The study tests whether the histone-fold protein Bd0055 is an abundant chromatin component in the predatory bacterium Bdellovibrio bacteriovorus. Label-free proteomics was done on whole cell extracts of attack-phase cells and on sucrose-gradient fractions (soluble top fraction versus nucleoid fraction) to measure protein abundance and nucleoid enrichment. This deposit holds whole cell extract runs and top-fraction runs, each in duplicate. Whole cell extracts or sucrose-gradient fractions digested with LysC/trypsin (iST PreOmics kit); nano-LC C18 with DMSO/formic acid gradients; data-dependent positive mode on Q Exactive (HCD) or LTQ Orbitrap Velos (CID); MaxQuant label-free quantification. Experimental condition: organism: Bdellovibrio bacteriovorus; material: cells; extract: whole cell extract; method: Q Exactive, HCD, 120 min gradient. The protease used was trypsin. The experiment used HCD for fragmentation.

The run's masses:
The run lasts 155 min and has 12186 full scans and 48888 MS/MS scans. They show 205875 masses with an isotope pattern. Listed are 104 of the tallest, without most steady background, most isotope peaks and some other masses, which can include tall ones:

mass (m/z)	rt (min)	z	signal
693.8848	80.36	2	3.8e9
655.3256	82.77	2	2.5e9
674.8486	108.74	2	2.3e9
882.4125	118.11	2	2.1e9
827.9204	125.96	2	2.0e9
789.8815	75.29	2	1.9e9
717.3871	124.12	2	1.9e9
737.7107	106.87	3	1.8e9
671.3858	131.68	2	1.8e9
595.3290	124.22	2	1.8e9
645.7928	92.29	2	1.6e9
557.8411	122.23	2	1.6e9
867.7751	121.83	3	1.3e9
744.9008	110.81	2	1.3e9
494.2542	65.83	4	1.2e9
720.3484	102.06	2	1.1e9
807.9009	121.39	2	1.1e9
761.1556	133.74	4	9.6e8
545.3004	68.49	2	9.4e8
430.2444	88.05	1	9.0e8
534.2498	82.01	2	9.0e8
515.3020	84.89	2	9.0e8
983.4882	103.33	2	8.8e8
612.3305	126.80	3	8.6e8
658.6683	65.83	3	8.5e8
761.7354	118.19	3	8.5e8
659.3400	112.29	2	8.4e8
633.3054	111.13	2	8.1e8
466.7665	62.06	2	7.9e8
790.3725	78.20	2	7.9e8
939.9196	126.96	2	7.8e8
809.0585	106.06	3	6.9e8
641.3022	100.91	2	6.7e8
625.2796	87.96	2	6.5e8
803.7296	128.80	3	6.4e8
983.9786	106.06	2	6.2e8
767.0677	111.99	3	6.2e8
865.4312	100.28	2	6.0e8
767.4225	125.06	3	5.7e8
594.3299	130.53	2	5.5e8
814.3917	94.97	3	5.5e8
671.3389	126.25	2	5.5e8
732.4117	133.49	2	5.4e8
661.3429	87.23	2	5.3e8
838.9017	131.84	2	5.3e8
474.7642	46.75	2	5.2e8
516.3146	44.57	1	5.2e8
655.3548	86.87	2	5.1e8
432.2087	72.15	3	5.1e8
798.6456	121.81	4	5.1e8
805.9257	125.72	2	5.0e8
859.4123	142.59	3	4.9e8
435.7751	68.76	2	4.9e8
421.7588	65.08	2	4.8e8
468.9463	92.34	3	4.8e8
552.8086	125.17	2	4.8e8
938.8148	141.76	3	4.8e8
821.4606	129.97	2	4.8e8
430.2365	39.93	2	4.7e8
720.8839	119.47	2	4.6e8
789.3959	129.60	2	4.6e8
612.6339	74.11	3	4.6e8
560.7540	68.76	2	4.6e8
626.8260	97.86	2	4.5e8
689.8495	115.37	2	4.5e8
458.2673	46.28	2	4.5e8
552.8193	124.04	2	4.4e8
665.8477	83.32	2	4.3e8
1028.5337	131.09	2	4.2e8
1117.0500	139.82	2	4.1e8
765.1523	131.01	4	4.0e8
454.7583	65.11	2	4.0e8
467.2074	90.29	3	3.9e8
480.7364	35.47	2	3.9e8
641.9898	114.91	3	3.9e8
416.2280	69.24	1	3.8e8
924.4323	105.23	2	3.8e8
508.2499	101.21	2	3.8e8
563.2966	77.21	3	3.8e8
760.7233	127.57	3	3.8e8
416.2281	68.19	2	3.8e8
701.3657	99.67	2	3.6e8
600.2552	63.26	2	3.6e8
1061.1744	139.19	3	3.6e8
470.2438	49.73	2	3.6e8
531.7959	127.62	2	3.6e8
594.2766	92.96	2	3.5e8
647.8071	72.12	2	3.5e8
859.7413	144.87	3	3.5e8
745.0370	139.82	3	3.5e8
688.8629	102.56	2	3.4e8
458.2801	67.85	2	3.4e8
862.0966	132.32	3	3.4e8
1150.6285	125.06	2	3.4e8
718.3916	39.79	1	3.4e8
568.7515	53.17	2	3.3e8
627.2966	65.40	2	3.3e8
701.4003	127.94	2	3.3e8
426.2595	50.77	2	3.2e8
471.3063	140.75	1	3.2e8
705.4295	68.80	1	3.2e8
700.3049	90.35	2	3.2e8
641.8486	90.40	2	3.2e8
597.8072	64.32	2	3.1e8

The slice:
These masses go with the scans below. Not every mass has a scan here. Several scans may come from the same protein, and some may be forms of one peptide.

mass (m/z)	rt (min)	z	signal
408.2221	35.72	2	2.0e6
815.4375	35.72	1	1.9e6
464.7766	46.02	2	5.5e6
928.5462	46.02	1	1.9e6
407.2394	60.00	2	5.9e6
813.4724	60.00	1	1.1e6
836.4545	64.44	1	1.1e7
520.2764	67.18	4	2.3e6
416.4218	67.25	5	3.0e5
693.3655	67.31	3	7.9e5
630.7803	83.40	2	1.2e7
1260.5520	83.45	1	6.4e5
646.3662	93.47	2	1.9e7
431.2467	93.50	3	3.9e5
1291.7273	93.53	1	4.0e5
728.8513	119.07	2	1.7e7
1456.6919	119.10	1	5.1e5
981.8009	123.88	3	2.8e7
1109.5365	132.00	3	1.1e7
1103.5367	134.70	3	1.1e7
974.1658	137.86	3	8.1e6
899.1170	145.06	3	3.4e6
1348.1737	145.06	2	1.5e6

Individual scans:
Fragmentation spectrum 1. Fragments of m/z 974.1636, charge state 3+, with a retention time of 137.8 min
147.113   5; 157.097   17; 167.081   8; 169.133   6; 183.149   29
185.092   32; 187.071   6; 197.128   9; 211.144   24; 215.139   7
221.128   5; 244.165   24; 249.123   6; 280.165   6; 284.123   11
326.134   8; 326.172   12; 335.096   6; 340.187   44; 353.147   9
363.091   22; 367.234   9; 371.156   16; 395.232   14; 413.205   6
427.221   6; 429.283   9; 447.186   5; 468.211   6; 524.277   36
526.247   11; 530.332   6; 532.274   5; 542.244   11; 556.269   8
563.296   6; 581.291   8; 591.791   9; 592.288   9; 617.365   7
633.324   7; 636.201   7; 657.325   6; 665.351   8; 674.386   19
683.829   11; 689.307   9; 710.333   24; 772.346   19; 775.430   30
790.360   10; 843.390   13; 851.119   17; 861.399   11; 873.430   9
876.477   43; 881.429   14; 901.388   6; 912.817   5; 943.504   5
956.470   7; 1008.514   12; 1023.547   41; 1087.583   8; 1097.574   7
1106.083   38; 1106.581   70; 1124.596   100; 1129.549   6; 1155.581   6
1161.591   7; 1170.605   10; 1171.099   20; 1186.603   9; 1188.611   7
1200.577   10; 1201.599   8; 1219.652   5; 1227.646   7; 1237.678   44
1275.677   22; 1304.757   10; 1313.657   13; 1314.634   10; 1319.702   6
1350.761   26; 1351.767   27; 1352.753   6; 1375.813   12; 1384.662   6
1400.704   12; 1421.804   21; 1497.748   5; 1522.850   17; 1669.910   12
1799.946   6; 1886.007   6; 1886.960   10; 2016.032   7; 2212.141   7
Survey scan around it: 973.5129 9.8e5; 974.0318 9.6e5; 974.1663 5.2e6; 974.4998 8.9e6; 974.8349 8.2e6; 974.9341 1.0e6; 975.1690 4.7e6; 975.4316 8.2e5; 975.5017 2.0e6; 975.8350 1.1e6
Annotation:
y1	147.113
y2	244.165
y4	429.283
y5	530.332
y6	617.365
y7	674.386
y8	775.430
y9	876.477
y10	1023.547
y11	1124.596
y12	1237.678
y13	1350.761
y14	1421.804
y15	1522.850
y16	1669.910
y18	1886.007
y18++	943.504
y21++	1106.083
y22++	1170.605
y24++	1275.677
b2	187.071
b3	284.123
b4	371.156
b5	468.211
b6	581.291
b7	710.333
y11-H2O	1106.581
y12-H2O	1219.652
y21-NH3++	1097.574
y22-H2O++	1161.591
b4-H2O	353.147
int(PS-CO)	157.097
int(PS-H2O)	167.081
int(PV-CO)	169.133
int(PI-CO)	183.149
int(PS)	185.092
int(PV)	197.128
int(PI)	211.144
int(IT)	215.139
int(FT-CO)	221.128
int(FT)	249.123
int(EPV)	326.172
int(PIE)	340.187
int(PSPI)	395.232
int(PVES)	413.205
int(SPIE)	427.221
int(PVESE)	542.244
int(PIEPVE)	665.351
y22++ 13C	1171.099
y13 13C	1351.767
ID: ADPSPIEPVESEFTALITFTTGSTGKPK - 99%

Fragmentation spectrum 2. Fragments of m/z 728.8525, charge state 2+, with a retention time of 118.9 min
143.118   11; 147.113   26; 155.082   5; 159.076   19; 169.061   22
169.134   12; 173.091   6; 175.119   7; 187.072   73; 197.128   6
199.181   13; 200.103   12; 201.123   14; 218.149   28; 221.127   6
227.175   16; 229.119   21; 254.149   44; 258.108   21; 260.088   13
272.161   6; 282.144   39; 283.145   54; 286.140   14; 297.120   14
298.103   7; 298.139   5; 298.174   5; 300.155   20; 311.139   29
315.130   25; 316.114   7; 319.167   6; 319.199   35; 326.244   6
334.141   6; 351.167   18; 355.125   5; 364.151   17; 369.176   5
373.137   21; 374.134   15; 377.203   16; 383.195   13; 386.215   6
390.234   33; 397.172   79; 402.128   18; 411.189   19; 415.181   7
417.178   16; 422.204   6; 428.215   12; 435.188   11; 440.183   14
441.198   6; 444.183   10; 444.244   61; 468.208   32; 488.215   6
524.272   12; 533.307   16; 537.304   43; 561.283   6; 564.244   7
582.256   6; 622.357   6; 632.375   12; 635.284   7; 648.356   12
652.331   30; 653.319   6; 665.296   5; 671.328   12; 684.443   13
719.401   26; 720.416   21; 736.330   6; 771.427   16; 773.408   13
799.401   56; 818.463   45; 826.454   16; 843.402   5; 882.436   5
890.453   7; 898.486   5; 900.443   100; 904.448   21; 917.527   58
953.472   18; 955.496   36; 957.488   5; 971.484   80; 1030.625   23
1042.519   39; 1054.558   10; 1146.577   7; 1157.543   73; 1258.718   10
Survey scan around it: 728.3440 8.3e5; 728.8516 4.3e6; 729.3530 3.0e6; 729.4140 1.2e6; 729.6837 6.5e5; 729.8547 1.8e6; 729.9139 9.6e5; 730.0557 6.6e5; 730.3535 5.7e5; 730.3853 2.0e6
Annotation:
y1	147.113
y2	218.149
y3	319.199
y4	390.234
y5	537.304
y6	652.331
y7	799.401
y8	900.443
y9	971.484
y10	1042.519
y11	1157.543
b2	187.072
b3	300.155
b4	415.181
y2-NH3	201.123
y8-H2O	882.436
y9-H2O	953.472
b2-H2O	169.061
b3-H2O	282.144
b4-H2O	397.172
b5-H2O	468.208
a2	159.076
a3	272.161
int(AT-H2O)	155.082
int(AT)	173.091
int(ID)	229.119
int(DAA)	258.108
int(GID)	286.140
int(DFA)	334.141
int(TFD)	364.151
int(ATFD)	435.188
ID: EGIDAATFDFATAK - 99%
Another precursor seems to contribute: QADLLVVAGTITEK (2+), giving b2 200.103, b3 315.130, y3 377.203, b4 428.215, y6 648.356, y8 818.463, y9 917.527, y12 1258.718

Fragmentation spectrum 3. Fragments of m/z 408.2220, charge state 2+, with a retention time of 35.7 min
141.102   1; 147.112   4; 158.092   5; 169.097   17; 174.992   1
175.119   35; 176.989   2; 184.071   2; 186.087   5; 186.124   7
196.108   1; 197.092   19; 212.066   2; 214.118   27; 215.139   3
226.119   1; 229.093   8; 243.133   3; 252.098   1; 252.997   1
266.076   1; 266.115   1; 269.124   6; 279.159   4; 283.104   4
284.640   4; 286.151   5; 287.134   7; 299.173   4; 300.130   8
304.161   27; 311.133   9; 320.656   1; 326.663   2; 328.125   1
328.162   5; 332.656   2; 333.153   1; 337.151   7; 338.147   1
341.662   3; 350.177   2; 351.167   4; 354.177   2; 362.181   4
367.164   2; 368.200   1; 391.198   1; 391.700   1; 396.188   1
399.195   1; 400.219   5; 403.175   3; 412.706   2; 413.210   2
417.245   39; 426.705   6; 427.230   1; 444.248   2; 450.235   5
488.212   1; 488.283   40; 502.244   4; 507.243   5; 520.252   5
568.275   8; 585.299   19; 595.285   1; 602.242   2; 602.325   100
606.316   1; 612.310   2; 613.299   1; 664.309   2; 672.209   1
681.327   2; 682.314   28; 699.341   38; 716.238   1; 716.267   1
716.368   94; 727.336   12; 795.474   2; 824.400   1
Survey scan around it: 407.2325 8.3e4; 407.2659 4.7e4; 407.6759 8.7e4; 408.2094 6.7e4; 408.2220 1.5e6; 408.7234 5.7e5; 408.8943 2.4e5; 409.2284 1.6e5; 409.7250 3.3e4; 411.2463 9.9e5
Annotation:
y1	175.119
y2	304.161
y3	417.245
y4	488.283
y5	602.325
y6	716.368
b2	214.118
b3	328.162
b4	399.195
y1-NH3	158.092
y2-H2O	286.151
y2-NH3	287.134
y3-NH3	400.219
y5-NH3	585.299
y6-NH3	699.341
y6-NH3++	350.177
b2-H2O	196.108
b2-NH3	197.092
b3-NH3	311.133
a2	186.124
int(NA)	186.087
int(IE-CO)	215.139
int(NN)	229.093
int(IE)	243.133
int(NAI)	299.173
int(NNA)	300.130
ID: VNNAIER - 99%

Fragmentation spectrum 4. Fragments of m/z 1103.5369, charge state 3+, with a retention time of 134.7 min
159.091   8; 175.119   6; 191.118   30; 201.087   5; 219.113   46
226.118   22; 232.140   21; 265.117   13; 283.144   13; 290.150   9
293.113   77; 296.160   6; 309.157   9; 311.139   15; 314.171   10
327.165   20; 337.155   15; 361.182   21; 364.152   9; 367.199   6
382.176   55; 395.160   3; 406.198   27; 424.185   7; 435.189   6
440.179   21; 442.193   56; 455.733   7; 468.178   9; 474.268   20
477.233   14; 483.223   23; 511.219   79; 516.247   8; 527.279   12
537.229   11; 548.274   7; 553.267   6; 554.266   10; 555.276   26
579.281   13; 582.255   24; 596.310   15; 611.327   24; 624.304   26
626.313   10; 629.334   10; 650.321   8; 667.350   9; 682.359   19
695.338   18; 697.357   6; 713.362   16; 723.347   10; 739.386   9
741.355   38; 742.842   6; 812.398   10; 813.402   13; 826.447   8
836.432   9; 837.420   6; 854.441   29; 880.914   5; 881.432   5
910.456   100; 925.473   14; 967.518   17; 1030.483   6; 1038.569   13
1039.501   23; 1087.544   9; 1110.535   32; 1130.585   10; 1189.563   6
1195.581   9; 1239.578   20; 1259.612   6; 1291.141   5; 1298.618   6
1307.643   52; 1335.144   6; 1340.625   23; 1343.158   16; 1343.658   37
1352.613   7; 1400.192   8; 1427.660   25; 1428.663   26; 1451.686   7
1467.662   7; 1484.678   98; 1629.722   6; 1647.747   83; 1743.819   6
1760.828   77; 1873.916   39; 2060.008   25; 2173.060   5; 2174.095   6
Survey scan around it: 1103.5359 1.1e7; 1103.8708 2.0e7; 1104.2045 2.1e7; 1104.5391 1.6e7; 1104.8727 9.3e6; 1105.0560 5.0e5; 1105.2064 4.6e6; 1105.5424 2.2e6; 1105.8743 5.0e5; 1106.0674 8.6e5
Annotation:
y1	175.119
y2	232.140
y3	361.182
y4	474.268
y5	611.327
y6	682.359
y7	813.402
y8	910.456
y8++	455.733
y9	1039.501
y10	1110.535
y11	1239.578
y12	1340.625
y13	1427.660
y14	1484.678
y14++	742.842
y15	1647.747
y16	1760.828
y16++	880.914
y17	1873.916
y18	2060.008
y19	2173.060
y23++	1307.643
y24++	1343.158
b2	219.113
b3	382.176
b4	511.219
b5	624.304
b6	695.338
y14-NH3	1467.662
y15-H2O	1629.722
y16-NH3	1743.819
y23-H2O++	1298.618
a2	191.118
a4	483.223
a5	596.310
int(EA)	201.087
int(PQ)	226.118
int(YE-CO)	265.117
int(FY-CO)	283.144
int(YE)	293.113
int(EIA-H2O)	296.160
int(PQT-H2O)	309.157
int(FY)	311.139
int(EIA)	314.171
int(PQT)	327.165
int(YEI)	406.198
int(FYE)	440.179
int(PQTD)	442.193
int(YEIA)	477.233
int(TDLW)	516.247
int(FYEI)	553.267
int(PQTDL)	555.276
int(PQTDLW)	741.355
W immonium	159.091
y24++ 13C	1343.658
y13 13C	1428.663
ID: AFYEIAPQTDLWILYGSTEAEPMAHIEGR - 99%

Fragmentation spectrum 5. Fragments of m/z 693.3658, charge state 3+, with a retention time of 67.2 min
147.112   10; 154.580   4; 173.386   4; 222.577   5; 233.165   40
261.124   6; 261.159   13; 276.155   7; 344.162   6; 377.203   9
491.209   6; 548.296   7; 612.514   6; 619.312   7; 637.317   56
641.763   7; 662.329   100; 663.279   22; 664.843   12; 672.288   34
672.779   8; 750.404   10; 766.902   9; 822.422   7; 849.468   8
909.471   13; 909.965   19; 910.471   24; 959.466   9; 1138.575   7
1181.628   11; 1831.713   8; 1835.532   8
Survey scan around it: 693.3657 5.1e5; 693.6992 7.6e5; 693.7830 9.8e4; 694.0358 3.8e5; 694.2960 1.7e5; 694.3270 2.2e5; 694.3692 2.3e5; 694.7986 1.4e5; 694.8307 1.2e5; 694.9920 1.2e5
Annotation:
y1	147.112
y2	276.155
y3	377.203
y5	637.317
y6	750.404
y7	849.468
y16++	909.471
b2	261.159
b12++	664.843
y5-H2O	619.312
a2	233.165
int(PYTE)	491.209
y16++ 13C	909.965
y16++ 13C2	910.471
ID: FLSAQHHALSHVIPYTEK - 90%

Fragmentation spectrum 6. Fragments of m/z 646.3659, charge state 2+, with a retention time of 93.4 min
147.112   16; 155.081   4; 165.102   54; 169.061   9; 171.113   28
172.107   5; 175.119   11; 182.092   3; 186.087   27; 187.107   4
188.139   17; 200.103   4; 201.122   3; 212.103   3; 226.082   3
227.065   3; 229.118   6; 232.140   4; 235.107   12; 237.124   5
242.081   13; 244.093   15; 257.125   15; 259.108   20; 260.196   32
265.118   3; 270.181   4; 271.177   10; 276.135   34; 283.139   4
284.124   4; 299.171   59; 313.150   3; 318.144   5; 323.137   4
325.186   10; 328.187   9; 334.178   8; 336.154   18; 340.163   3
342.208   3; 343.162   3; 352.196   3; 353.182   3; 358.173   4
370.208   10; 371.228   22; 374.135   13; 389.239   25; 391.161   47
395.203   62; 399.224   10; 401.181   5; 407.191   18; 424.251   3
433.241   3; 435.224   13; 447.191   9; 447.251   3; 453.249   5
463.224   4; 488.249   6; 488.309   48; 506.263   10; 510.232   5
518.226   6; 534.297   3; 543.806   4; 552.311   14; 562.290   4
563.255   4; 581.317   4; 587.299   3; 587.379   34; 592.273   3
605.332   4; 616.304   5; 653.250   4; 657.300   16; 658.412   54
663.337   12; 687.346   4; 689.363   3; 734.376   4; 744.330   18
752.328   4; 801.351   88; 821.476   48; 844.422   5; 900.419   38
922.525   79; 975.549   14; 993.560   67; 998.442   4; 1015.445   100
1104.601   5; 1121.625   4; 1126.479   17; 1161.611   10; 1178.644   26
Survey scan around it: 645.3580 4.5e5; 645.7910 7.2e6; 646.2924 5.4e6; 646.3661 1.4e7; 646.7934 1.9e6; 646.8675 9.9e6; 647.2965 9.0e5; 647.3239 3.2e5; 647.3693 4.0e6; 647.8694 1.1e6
Annotation:
y1	147.112
y2	260.196
y3	389.239
y4	488.309
y5	587.379
y6	658.412
y7	821.476
y8	922.525
y9	993.560
y10	1121.625
y11	1178.644
b2	171.113
b3	299.171
b4	370.208
y3-H2O	371.228
y9-H2O	975.549
y10-NH3	1104.601
y10-H2O++	552.311
y11-NH3	1161.611
y11-NH3++	581.317
b4-H2O	352.196
b4-NH3	353.182
b5-H2O	453.249
b6-H2O	616.304
b7-H2O	687.346
a3	271.177
int(QA-CO)	172.107
int(GQ)	186.087
int(QA)	200.103
int(VE-CO)	201.122
int(VE)	229.118
int(YA)	235.107
int(TY-CO)	237.124
int(GQA)	257.125
int(TY)	265.118
int(AVV)	270.181
int(ATY-H2O)	318.144
int(VVE)	328.187
int(YAV)	334.178
int(ATY)	336.154
int(GQAT)	358.173
int(AVVE)	399.224
int(ATYA)	407.191
int(YAVV)	433.241
int(TYAV)	435.224
ID: LGQATYAVVELK - 99%
Another precursor seems to contribute: FQDVGSFDYGR (2+), giving y1 175.119, y2 232.140, b2 276.135, b3 391.161, y3 395.203, y4 510.232, y5 657.300, y6 744.330, y7 801.351, y8 900.419, y9 1015.445

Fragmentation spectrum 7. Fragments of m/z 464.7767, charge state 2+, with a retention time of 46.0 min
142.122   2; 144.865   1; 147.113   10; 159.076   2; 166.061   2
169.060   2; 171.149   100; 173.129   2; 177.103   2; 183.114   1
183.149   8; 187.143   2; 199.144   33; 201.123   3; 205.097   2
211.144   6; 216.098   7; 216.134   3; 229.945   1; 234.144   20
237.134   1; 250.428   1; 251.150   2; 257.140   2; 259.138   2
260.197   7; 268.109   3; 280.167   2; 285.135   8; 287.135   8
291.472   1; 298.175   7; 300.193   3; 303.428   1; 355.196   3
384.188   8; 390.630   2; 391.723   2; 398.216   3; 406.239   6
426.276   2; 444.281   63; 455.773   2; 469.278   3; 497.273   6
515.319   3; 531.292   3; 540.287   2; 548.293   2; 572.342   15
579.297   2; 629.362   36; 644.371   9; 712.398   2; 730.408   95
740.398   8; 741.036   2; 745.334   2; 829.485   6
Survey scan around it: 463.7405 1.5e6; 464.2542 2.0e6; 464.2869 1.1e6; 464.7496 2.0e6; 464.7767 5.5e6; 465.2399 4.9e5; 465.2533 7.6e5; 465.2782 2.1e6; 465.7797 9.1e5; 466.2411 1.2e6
Annotation:
y1	147.113
y2	234.144
y4	444.281
y5	515.319
y6	572.342
y7	629.362
y8	730.408
y9	829.485
b2	199.144
b3	300.193
y2-H2O	216.134
y4-H2O	426.276
y8-H2O	712.398
y9-H2O++	406.239
a2	171.149
precursor-H2O++	455.773
int(TG)	159.076
int(VT-CO)	173.129
int(VT-H2O)	183.114
int(PI-CO)	183.149
int(VT)	201.123
int(PI)	211.144
int(TGG)	216.098
int(PIS-H2O)	280.167
int(TGGA)	287.135
int(PIS)	298.175
ID: VVTGGAPISK - 99%

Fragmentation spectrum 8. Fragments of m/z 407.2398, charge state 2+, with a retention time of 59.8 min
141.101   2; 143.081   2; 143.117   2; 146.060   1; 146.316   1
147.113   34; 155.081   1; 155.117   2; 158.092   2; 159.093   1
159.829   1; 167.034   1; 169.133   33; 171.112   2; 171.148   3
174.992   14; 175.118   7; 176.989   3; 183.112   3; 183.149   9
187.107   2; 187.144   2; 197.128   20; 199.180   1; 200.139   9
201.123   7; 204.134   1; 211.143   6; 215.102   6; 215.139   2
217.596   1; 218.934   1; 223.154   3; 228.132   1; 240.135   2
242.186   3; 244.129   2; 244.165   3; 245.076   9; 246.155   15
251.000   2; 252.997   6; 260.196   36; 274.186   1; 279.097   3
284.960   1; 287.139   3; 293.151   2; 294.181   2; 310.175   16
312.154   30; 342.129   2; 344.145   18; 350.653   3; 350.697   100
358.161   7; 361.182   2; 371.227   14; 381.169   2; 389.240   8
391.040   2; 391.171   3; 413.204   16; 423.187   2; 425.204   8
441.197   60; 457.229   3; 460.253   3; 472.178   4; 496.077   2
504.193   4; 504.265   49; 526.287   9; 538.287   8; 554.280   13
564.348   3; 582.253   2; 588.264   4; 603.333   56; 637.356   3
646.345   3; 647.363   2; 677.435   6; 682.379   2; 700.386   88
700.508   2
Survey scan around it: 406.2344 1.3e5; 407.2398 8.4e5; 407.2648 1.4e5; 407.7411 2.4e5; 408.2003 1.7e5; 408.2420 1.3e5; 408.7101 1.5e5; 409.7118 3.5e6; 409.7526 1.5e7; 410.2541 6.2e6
Annotation:
y1	147.113
y2	260.196
y3	389.240
y4	504.265
y5	603.333
y6	700.386
y6++	350.697
b2	211.143
b5	554.280
y2-H2O	242.186
y3-H2O	371.227
y6-H2O	682.379
a2	183.149
a5	526.287
int(PV-CO)	169.133
int(VD-CO)	187.107
int(PV)	197.128
int(VD)	215.102
int(DE)	245.076
int(PVD)	312.154
int(VDE)	344.145
int(DEI)	358.161
int(PVDE)	441.197
int(VDEI)	457.229
ID: IPVDEIK - 99%

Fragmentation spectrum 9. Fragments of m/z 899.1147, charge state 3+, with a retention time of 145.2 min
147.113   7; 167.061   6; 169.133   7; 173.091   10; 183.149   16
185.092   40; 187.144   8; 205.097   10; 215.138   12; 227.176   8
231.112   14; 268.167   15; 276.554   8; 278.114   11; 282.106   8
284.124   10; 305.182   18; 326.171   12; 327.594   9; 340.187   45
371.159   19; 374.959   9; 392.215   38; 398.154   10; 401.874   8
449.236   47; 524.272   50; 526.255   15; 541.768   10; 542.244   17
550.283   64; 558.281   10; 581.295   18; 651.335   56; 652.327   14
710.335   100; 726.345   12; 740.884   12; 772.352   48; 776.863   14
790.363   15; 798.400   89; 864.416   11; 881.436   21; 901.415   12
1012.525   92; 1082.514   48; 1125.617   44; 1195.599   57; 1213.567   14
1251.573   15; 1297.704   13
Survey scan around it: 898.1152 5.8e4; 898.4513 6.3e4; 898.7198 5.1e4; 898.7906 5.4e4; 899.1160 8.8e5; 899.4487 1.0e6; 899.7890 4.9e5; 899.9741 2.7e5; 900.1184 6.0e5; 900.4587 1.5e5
Against scan 1, the neutral mass is about 225.15 Da lighter. Shared peaks include that scan's b3, b4, b6, b7 and y1. Moved by the same mass: scan 1's y5 to 305.182 (y3 here), y6 to 392.215 (y4 here), y7 to 449.236 (y5 here), y8 to 550.283 (y6 here), y9 to 651.335 (y7 here).
Annotation:
y1	147.113
y3	305.182
y4	392.215
y5	449.236
y6	550.283
y7	651.335
y7++	326.171
y8	798.400
y10	1012.525
y11	1125.617
y13	1297.704
b3	284.124
b4	371.159
b6	581.295
b7	710.335
b12	1251.573
y9-H2O	881.436
int(TA)	173.091
int(PS)	185.092
int(IT-CO)	187.144
int(IT)	215.138
int(LI)	227.176
int(PIE)	340.187
int(PSPIE)	524.272
int(PVESE)	542.244
ID: ADPSPIEPVESEFTALITFTTGSTGK - 99%

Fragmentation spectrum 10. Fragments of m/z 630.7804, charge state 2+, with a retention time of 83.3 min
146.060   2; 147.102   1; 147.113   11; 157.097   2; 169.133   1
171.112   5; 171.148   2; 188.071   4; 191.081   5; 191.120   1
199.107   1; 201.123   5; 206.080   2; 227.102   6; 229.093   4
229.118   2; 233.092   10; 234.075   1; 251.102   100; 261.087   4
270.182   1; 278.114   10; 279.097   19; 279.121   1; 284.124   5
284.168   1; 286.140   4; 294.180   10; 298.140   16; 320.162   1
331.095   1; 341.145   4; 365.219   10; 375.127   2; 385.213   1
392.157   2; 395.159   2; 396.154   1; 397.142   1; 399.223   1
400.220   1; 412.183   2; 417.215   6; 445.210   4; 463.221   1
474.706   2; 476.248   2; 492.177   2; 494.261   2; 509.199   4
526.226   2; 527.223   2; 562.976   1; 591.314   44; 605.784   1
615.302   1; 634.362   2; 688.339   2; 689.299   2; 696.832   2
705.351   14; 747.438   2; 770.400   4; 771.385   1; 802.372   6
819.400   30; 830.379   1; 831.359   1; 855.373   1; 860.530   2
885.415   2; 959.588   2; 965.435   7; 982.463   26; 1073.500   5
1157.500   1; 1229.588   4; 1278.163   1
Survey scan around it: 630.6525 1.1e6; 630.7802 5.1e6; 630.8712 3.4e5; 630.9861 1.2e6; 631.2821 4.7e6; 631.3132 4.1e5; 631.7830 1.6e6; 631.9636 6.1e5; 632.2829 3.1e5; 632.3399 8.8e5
Annotation:
y1	147.113
y2	294.180
y3	365.219
y4	494.261
y5	591.314
y6	705.351
y7	819.400
y8	982.463
b2	279.097
y4-H2O	476.248
y7-NH3	802.372
y8-NH3	965.435
b2-H2O	261.087
a2	251.102
int(PE-CO)	199.107
int(PE)	227.102
int(NN)	229.093
int(YN)	278.114
int(PEA)	298.140
int(NPE)	341.145
int(YNN)	392.157
int(NPEA)	412.183
int(PEAF)	445.210
ID: DYYNNPEAFK - 99%

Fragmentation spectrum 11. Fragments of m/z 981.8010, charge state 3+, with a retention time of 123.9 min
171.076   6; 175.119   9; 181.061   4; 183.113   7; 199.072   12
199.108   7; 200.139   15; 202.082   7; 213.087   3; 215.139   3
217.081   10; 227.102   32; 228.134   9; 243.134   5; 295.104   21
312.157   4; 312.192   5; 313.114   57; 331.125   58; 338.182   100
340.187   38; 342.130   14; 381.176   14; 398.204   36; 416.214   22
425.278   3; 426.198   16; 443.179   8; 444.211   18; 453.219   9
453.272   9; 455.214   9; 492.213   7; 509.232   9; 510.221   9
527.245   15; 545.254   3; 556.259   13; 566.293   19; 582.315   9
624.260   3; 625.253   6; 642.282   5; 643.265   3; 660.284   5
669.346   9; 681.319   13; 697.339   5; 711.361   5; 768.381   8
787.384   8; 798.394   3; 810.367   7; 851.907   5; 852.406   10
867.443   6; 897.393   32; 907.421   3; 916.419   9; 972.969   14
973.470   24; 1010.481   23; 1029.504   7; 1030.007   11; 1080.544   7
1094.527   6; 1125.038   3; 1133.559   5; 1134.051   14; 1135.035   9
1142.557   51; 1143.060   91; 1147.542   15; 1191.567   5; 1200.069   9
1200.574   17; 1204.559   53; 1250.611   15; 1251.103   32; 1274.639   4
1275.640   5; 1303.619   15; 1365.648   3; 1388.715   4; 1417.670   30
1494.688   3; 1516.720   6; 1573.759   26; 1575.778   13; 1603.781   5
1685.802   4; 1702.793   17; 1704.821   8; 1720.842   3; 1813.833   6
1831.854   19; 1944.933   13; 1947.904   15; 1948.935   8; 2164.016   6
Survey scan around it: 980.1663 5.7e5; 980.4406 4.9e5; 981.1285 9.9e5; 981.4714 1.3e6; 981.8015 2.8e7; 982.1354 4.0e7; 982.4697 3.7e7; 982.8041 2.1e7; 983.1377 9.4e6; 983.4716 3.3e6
Annotation:
y1	175.119
y2	338.182
y4	566.293
y5	681.319
y6	810.367
y7	897.393
y8	1010.481
y9	1147.542
y10	1204.559
y11	1303.619
y12	1417.670
y13	1516.720
y14	1573.759
y14++	787.384
y15	1702.793
y15++	851.907
y16	1831.854
y16++	916.419
y17	1944.933
y17++	972.969
y18++	1029.504
y20++	1142.557
y21++	1200.069
y22++	1250.611
b2	217.081
b3	331.125
b4	444.211
b5	545.254
b6	660.284
y16-H2O	1813.833
y16-H2O++	907.421
y20-H2O++	1133.559
y20-NH3++	1134.051
y21-NH3++	1191.567
b2-H2O	199.072
b3-H2O	313.114
b4-H2O	426.198
b5-H2O	527.245
b6-H2O	642.282
b6-NH3	643.265
b10-H2O	1094.527
a4	416.214
int(PE-CO)	199.108
int(NI-CO)	200.139
int(SN)	202.082
int(DP)	213.087
int(IT)	215.139
int(PE)	227.102
int(NI)	228.134
int(EI)	243.134
int(PEI)	340.187
int(DPE)	342.130
int(TDPE)	443.179
int(PEII)	453.272
int(DPEI)	455.214
int(PEIIE)	582.315
int(PEIIEE)	711.361
y17++ 13C	973.470
y18++ 13C	1030.007
y20++ 13C	1143.060
y21++ 13C	1200.574
y22++ 13C	1251.103
ID: ESNITDPEIIEEGVNVGHISEDIDYR - 99%

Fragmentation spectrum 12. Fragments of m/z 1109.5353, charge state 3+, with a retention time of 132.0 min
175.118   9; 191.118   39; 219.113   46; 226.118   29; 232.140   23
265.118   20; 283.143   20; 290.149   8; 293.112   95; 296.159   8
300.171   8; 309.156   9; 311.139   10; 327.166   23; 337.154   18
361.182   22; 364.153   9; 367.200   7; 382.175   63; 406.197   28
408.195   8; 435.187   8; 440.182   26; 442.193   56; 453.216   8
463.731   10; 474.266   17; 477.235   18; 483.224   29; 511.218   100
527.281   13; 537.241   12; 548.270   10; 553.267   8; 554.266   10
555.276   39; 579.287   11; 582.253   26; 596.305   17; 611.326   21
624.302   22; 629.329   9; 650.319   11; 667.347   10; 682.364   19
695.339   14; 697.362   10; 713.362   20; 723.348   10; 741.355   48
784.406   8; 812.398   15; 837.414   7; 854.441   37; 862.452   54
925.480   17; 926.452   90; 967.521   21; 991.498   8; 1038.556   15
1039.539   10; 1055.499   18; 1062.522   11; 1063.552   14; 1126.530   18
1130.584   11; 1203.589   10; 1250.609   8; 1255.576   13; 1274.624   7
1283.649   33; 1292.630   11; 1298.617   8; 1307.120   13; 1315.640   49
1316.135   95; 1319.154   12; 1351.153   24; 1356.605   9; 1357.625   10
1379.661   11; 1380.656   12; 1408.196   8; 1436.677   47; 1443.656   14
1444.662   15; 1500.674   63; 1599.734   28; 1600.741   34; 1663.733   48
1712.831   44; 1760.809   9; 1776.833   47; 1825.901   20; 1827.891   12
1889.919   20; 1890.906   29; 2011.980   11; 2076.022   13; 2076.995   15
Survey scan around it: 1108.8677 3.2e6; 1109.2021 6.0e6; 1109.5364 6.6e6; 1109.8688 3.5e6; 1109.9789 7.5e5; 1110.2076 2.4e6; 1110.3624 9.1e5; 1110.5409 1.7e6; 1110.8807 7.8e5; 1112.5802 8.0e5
Annotation:
y1	175.118
y2	232.140
y3	361.182
y4	474.266
y5	611.326
y6	682.364
y8	926.452
y8++	463.731
y9	1055.499
y10	1126.530
y11	1255.576
y12	1356.605
y13	1443.656
y14	1500.674
y15	1663.733
y16	1776.833
y17	1889.919
y23++	1315.640
y24++	1351.153
b2	219.113
b3	382.175
b4	511.218
b5	624.302
b6	695.339
y7-H2O++	406.197
y8-CH4SO	862.452
y9-CH4SO	991.498
y12-CH4SO	1292.630
y13-CH4SO	1379.661
y14-CH4SO	1436.677
y15-CH4SO	1599.734
y16-CH4SO	1712.831
y17-CH4SO	1825.901
y18-CH4SO	2011.980
y23-NH3++	1307.120
y24-CH4SO++	1319.154
a2	191.118
a4	483.224
a5	596.305
a6	667.347
int(PQT-H2O)	309.156
int(PQT)	327.166
int(FYE)	440.182
int(PQTD)	442.193
int(YEIA)	477.235
int(FYEI)	553.267
int(PQTDL)	555.276
int(PQTDLW)	741.355
int(FYEI) 13C	554.266
y23++ 13C	1316.135
y13-CH4SO 13C	1380.656
y13 13C	1444.662
y15-CH4SO 13C	1600.741
ID: AFYEIAPQTDLWILYGSTEAEPM[Oxidation]AHIEGR isolated at M+2 - 98%

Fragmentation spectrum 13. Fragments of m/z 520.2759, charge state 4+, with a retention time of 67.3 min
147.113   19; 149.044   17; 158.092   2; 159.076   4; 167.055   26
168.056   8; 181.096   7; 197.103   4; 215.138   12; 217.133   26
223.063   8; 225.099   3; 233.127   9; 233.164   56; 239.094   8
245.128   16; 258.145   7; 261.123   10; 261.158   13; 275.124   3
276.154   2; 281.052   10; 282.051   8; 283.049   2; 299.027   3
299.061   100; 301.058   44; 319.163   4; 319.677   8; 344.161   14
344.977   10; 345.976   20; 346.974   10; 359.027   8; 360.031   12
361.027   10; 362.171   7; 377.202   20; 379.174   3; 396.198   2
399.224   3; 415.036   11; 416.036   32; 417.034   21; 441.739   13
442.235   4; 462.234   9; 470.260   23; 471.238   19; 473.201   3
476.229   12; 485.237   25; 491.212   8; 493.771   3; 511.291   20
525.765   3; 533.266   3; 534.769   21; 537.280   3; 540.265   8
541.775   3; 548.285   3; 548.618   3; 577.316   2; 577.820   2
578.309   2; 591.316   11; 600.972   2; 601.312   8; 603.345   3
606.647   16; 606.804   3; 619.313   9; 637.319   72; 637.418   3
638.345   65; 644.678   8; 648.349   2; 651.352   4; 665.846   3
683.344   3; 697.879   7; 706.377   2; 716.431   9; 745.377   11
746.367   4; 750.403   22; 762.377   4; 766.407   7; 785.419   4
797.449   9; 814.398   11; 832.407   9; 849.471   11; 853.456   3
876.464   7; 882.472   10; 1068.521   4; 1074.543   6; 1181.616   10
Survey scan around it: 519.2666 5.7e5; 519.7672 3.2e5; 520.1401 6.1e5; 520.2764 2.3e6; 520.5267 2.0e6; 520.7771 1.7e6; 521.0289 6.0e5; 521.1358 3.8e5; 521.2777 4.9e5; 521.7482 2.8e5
The same neutral mass as scan 5, at another charge and at about the same time. Recurring here: scan 5's b2, y1, y2, y3, y5, y6 and y7.
Annotation:
y1	147.113
y2	276.154
y3	377.202
y4	540.265
y5	637.319
y5++	319.163
y6	750.403
y7	849.471
y8++	493.771
y9++	537.280
y12++	697.879
y13++	766.407
y16+++	606.647
b2	261.158
y2-H2O	258.145
y5-H2O	619.313
b10-H2O	1074.543
b11-NH3++	606.804
a2	233.164
int(PYT-H2O)	344.161
int(PYT)	362.171
int(PYTE)	491.212
ID: FLSAQHHALSHVIPYTEK - 99%

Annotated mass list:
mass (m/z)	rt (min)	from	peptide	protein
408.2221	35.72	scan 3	VNNAIER	AMP-ligase (Q6MIK4)
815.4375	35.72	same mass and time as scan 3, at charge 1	VNNAIER	AMP-ligase (Q6MIK4)
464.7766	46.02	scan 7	VVTGGAPISK	AMP-ligase (Q6MIK4)
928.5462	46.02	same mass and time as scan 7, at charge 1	VVTGGAPISK	AMP-ligase (Q6MIK4)
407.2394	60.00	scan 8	IPVDEIK	AMP-ligase (Q6MIK4)
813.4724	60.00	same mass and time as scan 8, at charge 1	IPVDEIK	AMP-ligase (Q6MIK4)
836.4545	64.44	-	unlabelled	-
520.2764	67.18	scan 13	FLSAQHHALSHVIPYTEK	AMP-ligase (Q6MIK4)
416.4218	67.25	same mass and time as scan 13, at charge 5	FLSAQHHALSHVIPYTEK	AMP-ligase (Q6MIK4)
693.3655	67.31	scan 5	FLSAQHHALSHVIPYTEK	AMP-ligase (Q6MIK4)
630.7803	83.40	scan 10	DYYNNPEAFK	AMP-ligase (Q6MIK4)
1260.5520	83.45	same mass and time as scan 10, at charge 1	DYYNNPEAFK	AMP-ligase (Q6MIK4)
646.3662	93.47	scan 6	LGQATYAVVELK	AMP-ligase (Q6MIK4)
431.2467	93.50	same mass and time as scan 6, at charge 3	LGQATYAVVELK	AMP-ligase (Q6MIK4)
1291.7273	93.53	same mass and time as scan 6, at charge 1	LGQATYAVVELK	AMP-ligase (Q6MIK4)
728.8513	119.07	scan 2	EGIDAATFDFATAK	AMP-ligase (Q6MIK4)
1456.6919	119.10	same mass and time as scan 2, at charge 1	EGIDAATFDFATAK	AMP-ligase (Q6MIK4)
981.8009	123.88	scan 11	ESNITDPEIIEEGVNVGHISEDIDYR	AMP-ligase (Q6MIK4)
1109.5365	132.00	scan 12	AFYEIAPQTDLWILYGSTEAEPM[Oxidation]AHIEGR isolated at M+2	AMP-ligase (Q6MIK4)
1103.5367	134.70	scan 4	AFYEIAPQTDLWILYGSTEAEPMAHIEGR	AMP-ligase (Q6MIK4)
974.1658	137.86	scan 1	ADPSPIEPVESEFTALITFTTGSTGKPK	AMP-ligase (Q6MIK4)
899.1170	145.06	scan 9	ADPSPIEPVESEFTALITFTTGSTGK	AMP-ligase (Q6MIK4)
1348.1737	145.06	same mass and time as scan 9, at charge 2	ADPSPIEPVESEFTALITFTTGSTGK	AMP-ligase (Q6MIK4)

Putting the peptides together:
- Scans 1, 2, 3, 4, 5, 6, 7, 8, 9, 10, 11, 12 and 13: 11 peptides of AMP-ligase (Bd3151, Q6MIK4). These scans cover residues 408-435, 443-460, 538-547, 552-580, 585-610, 649-658, 691-697, 730-755 and 767-773 of its 805 residues.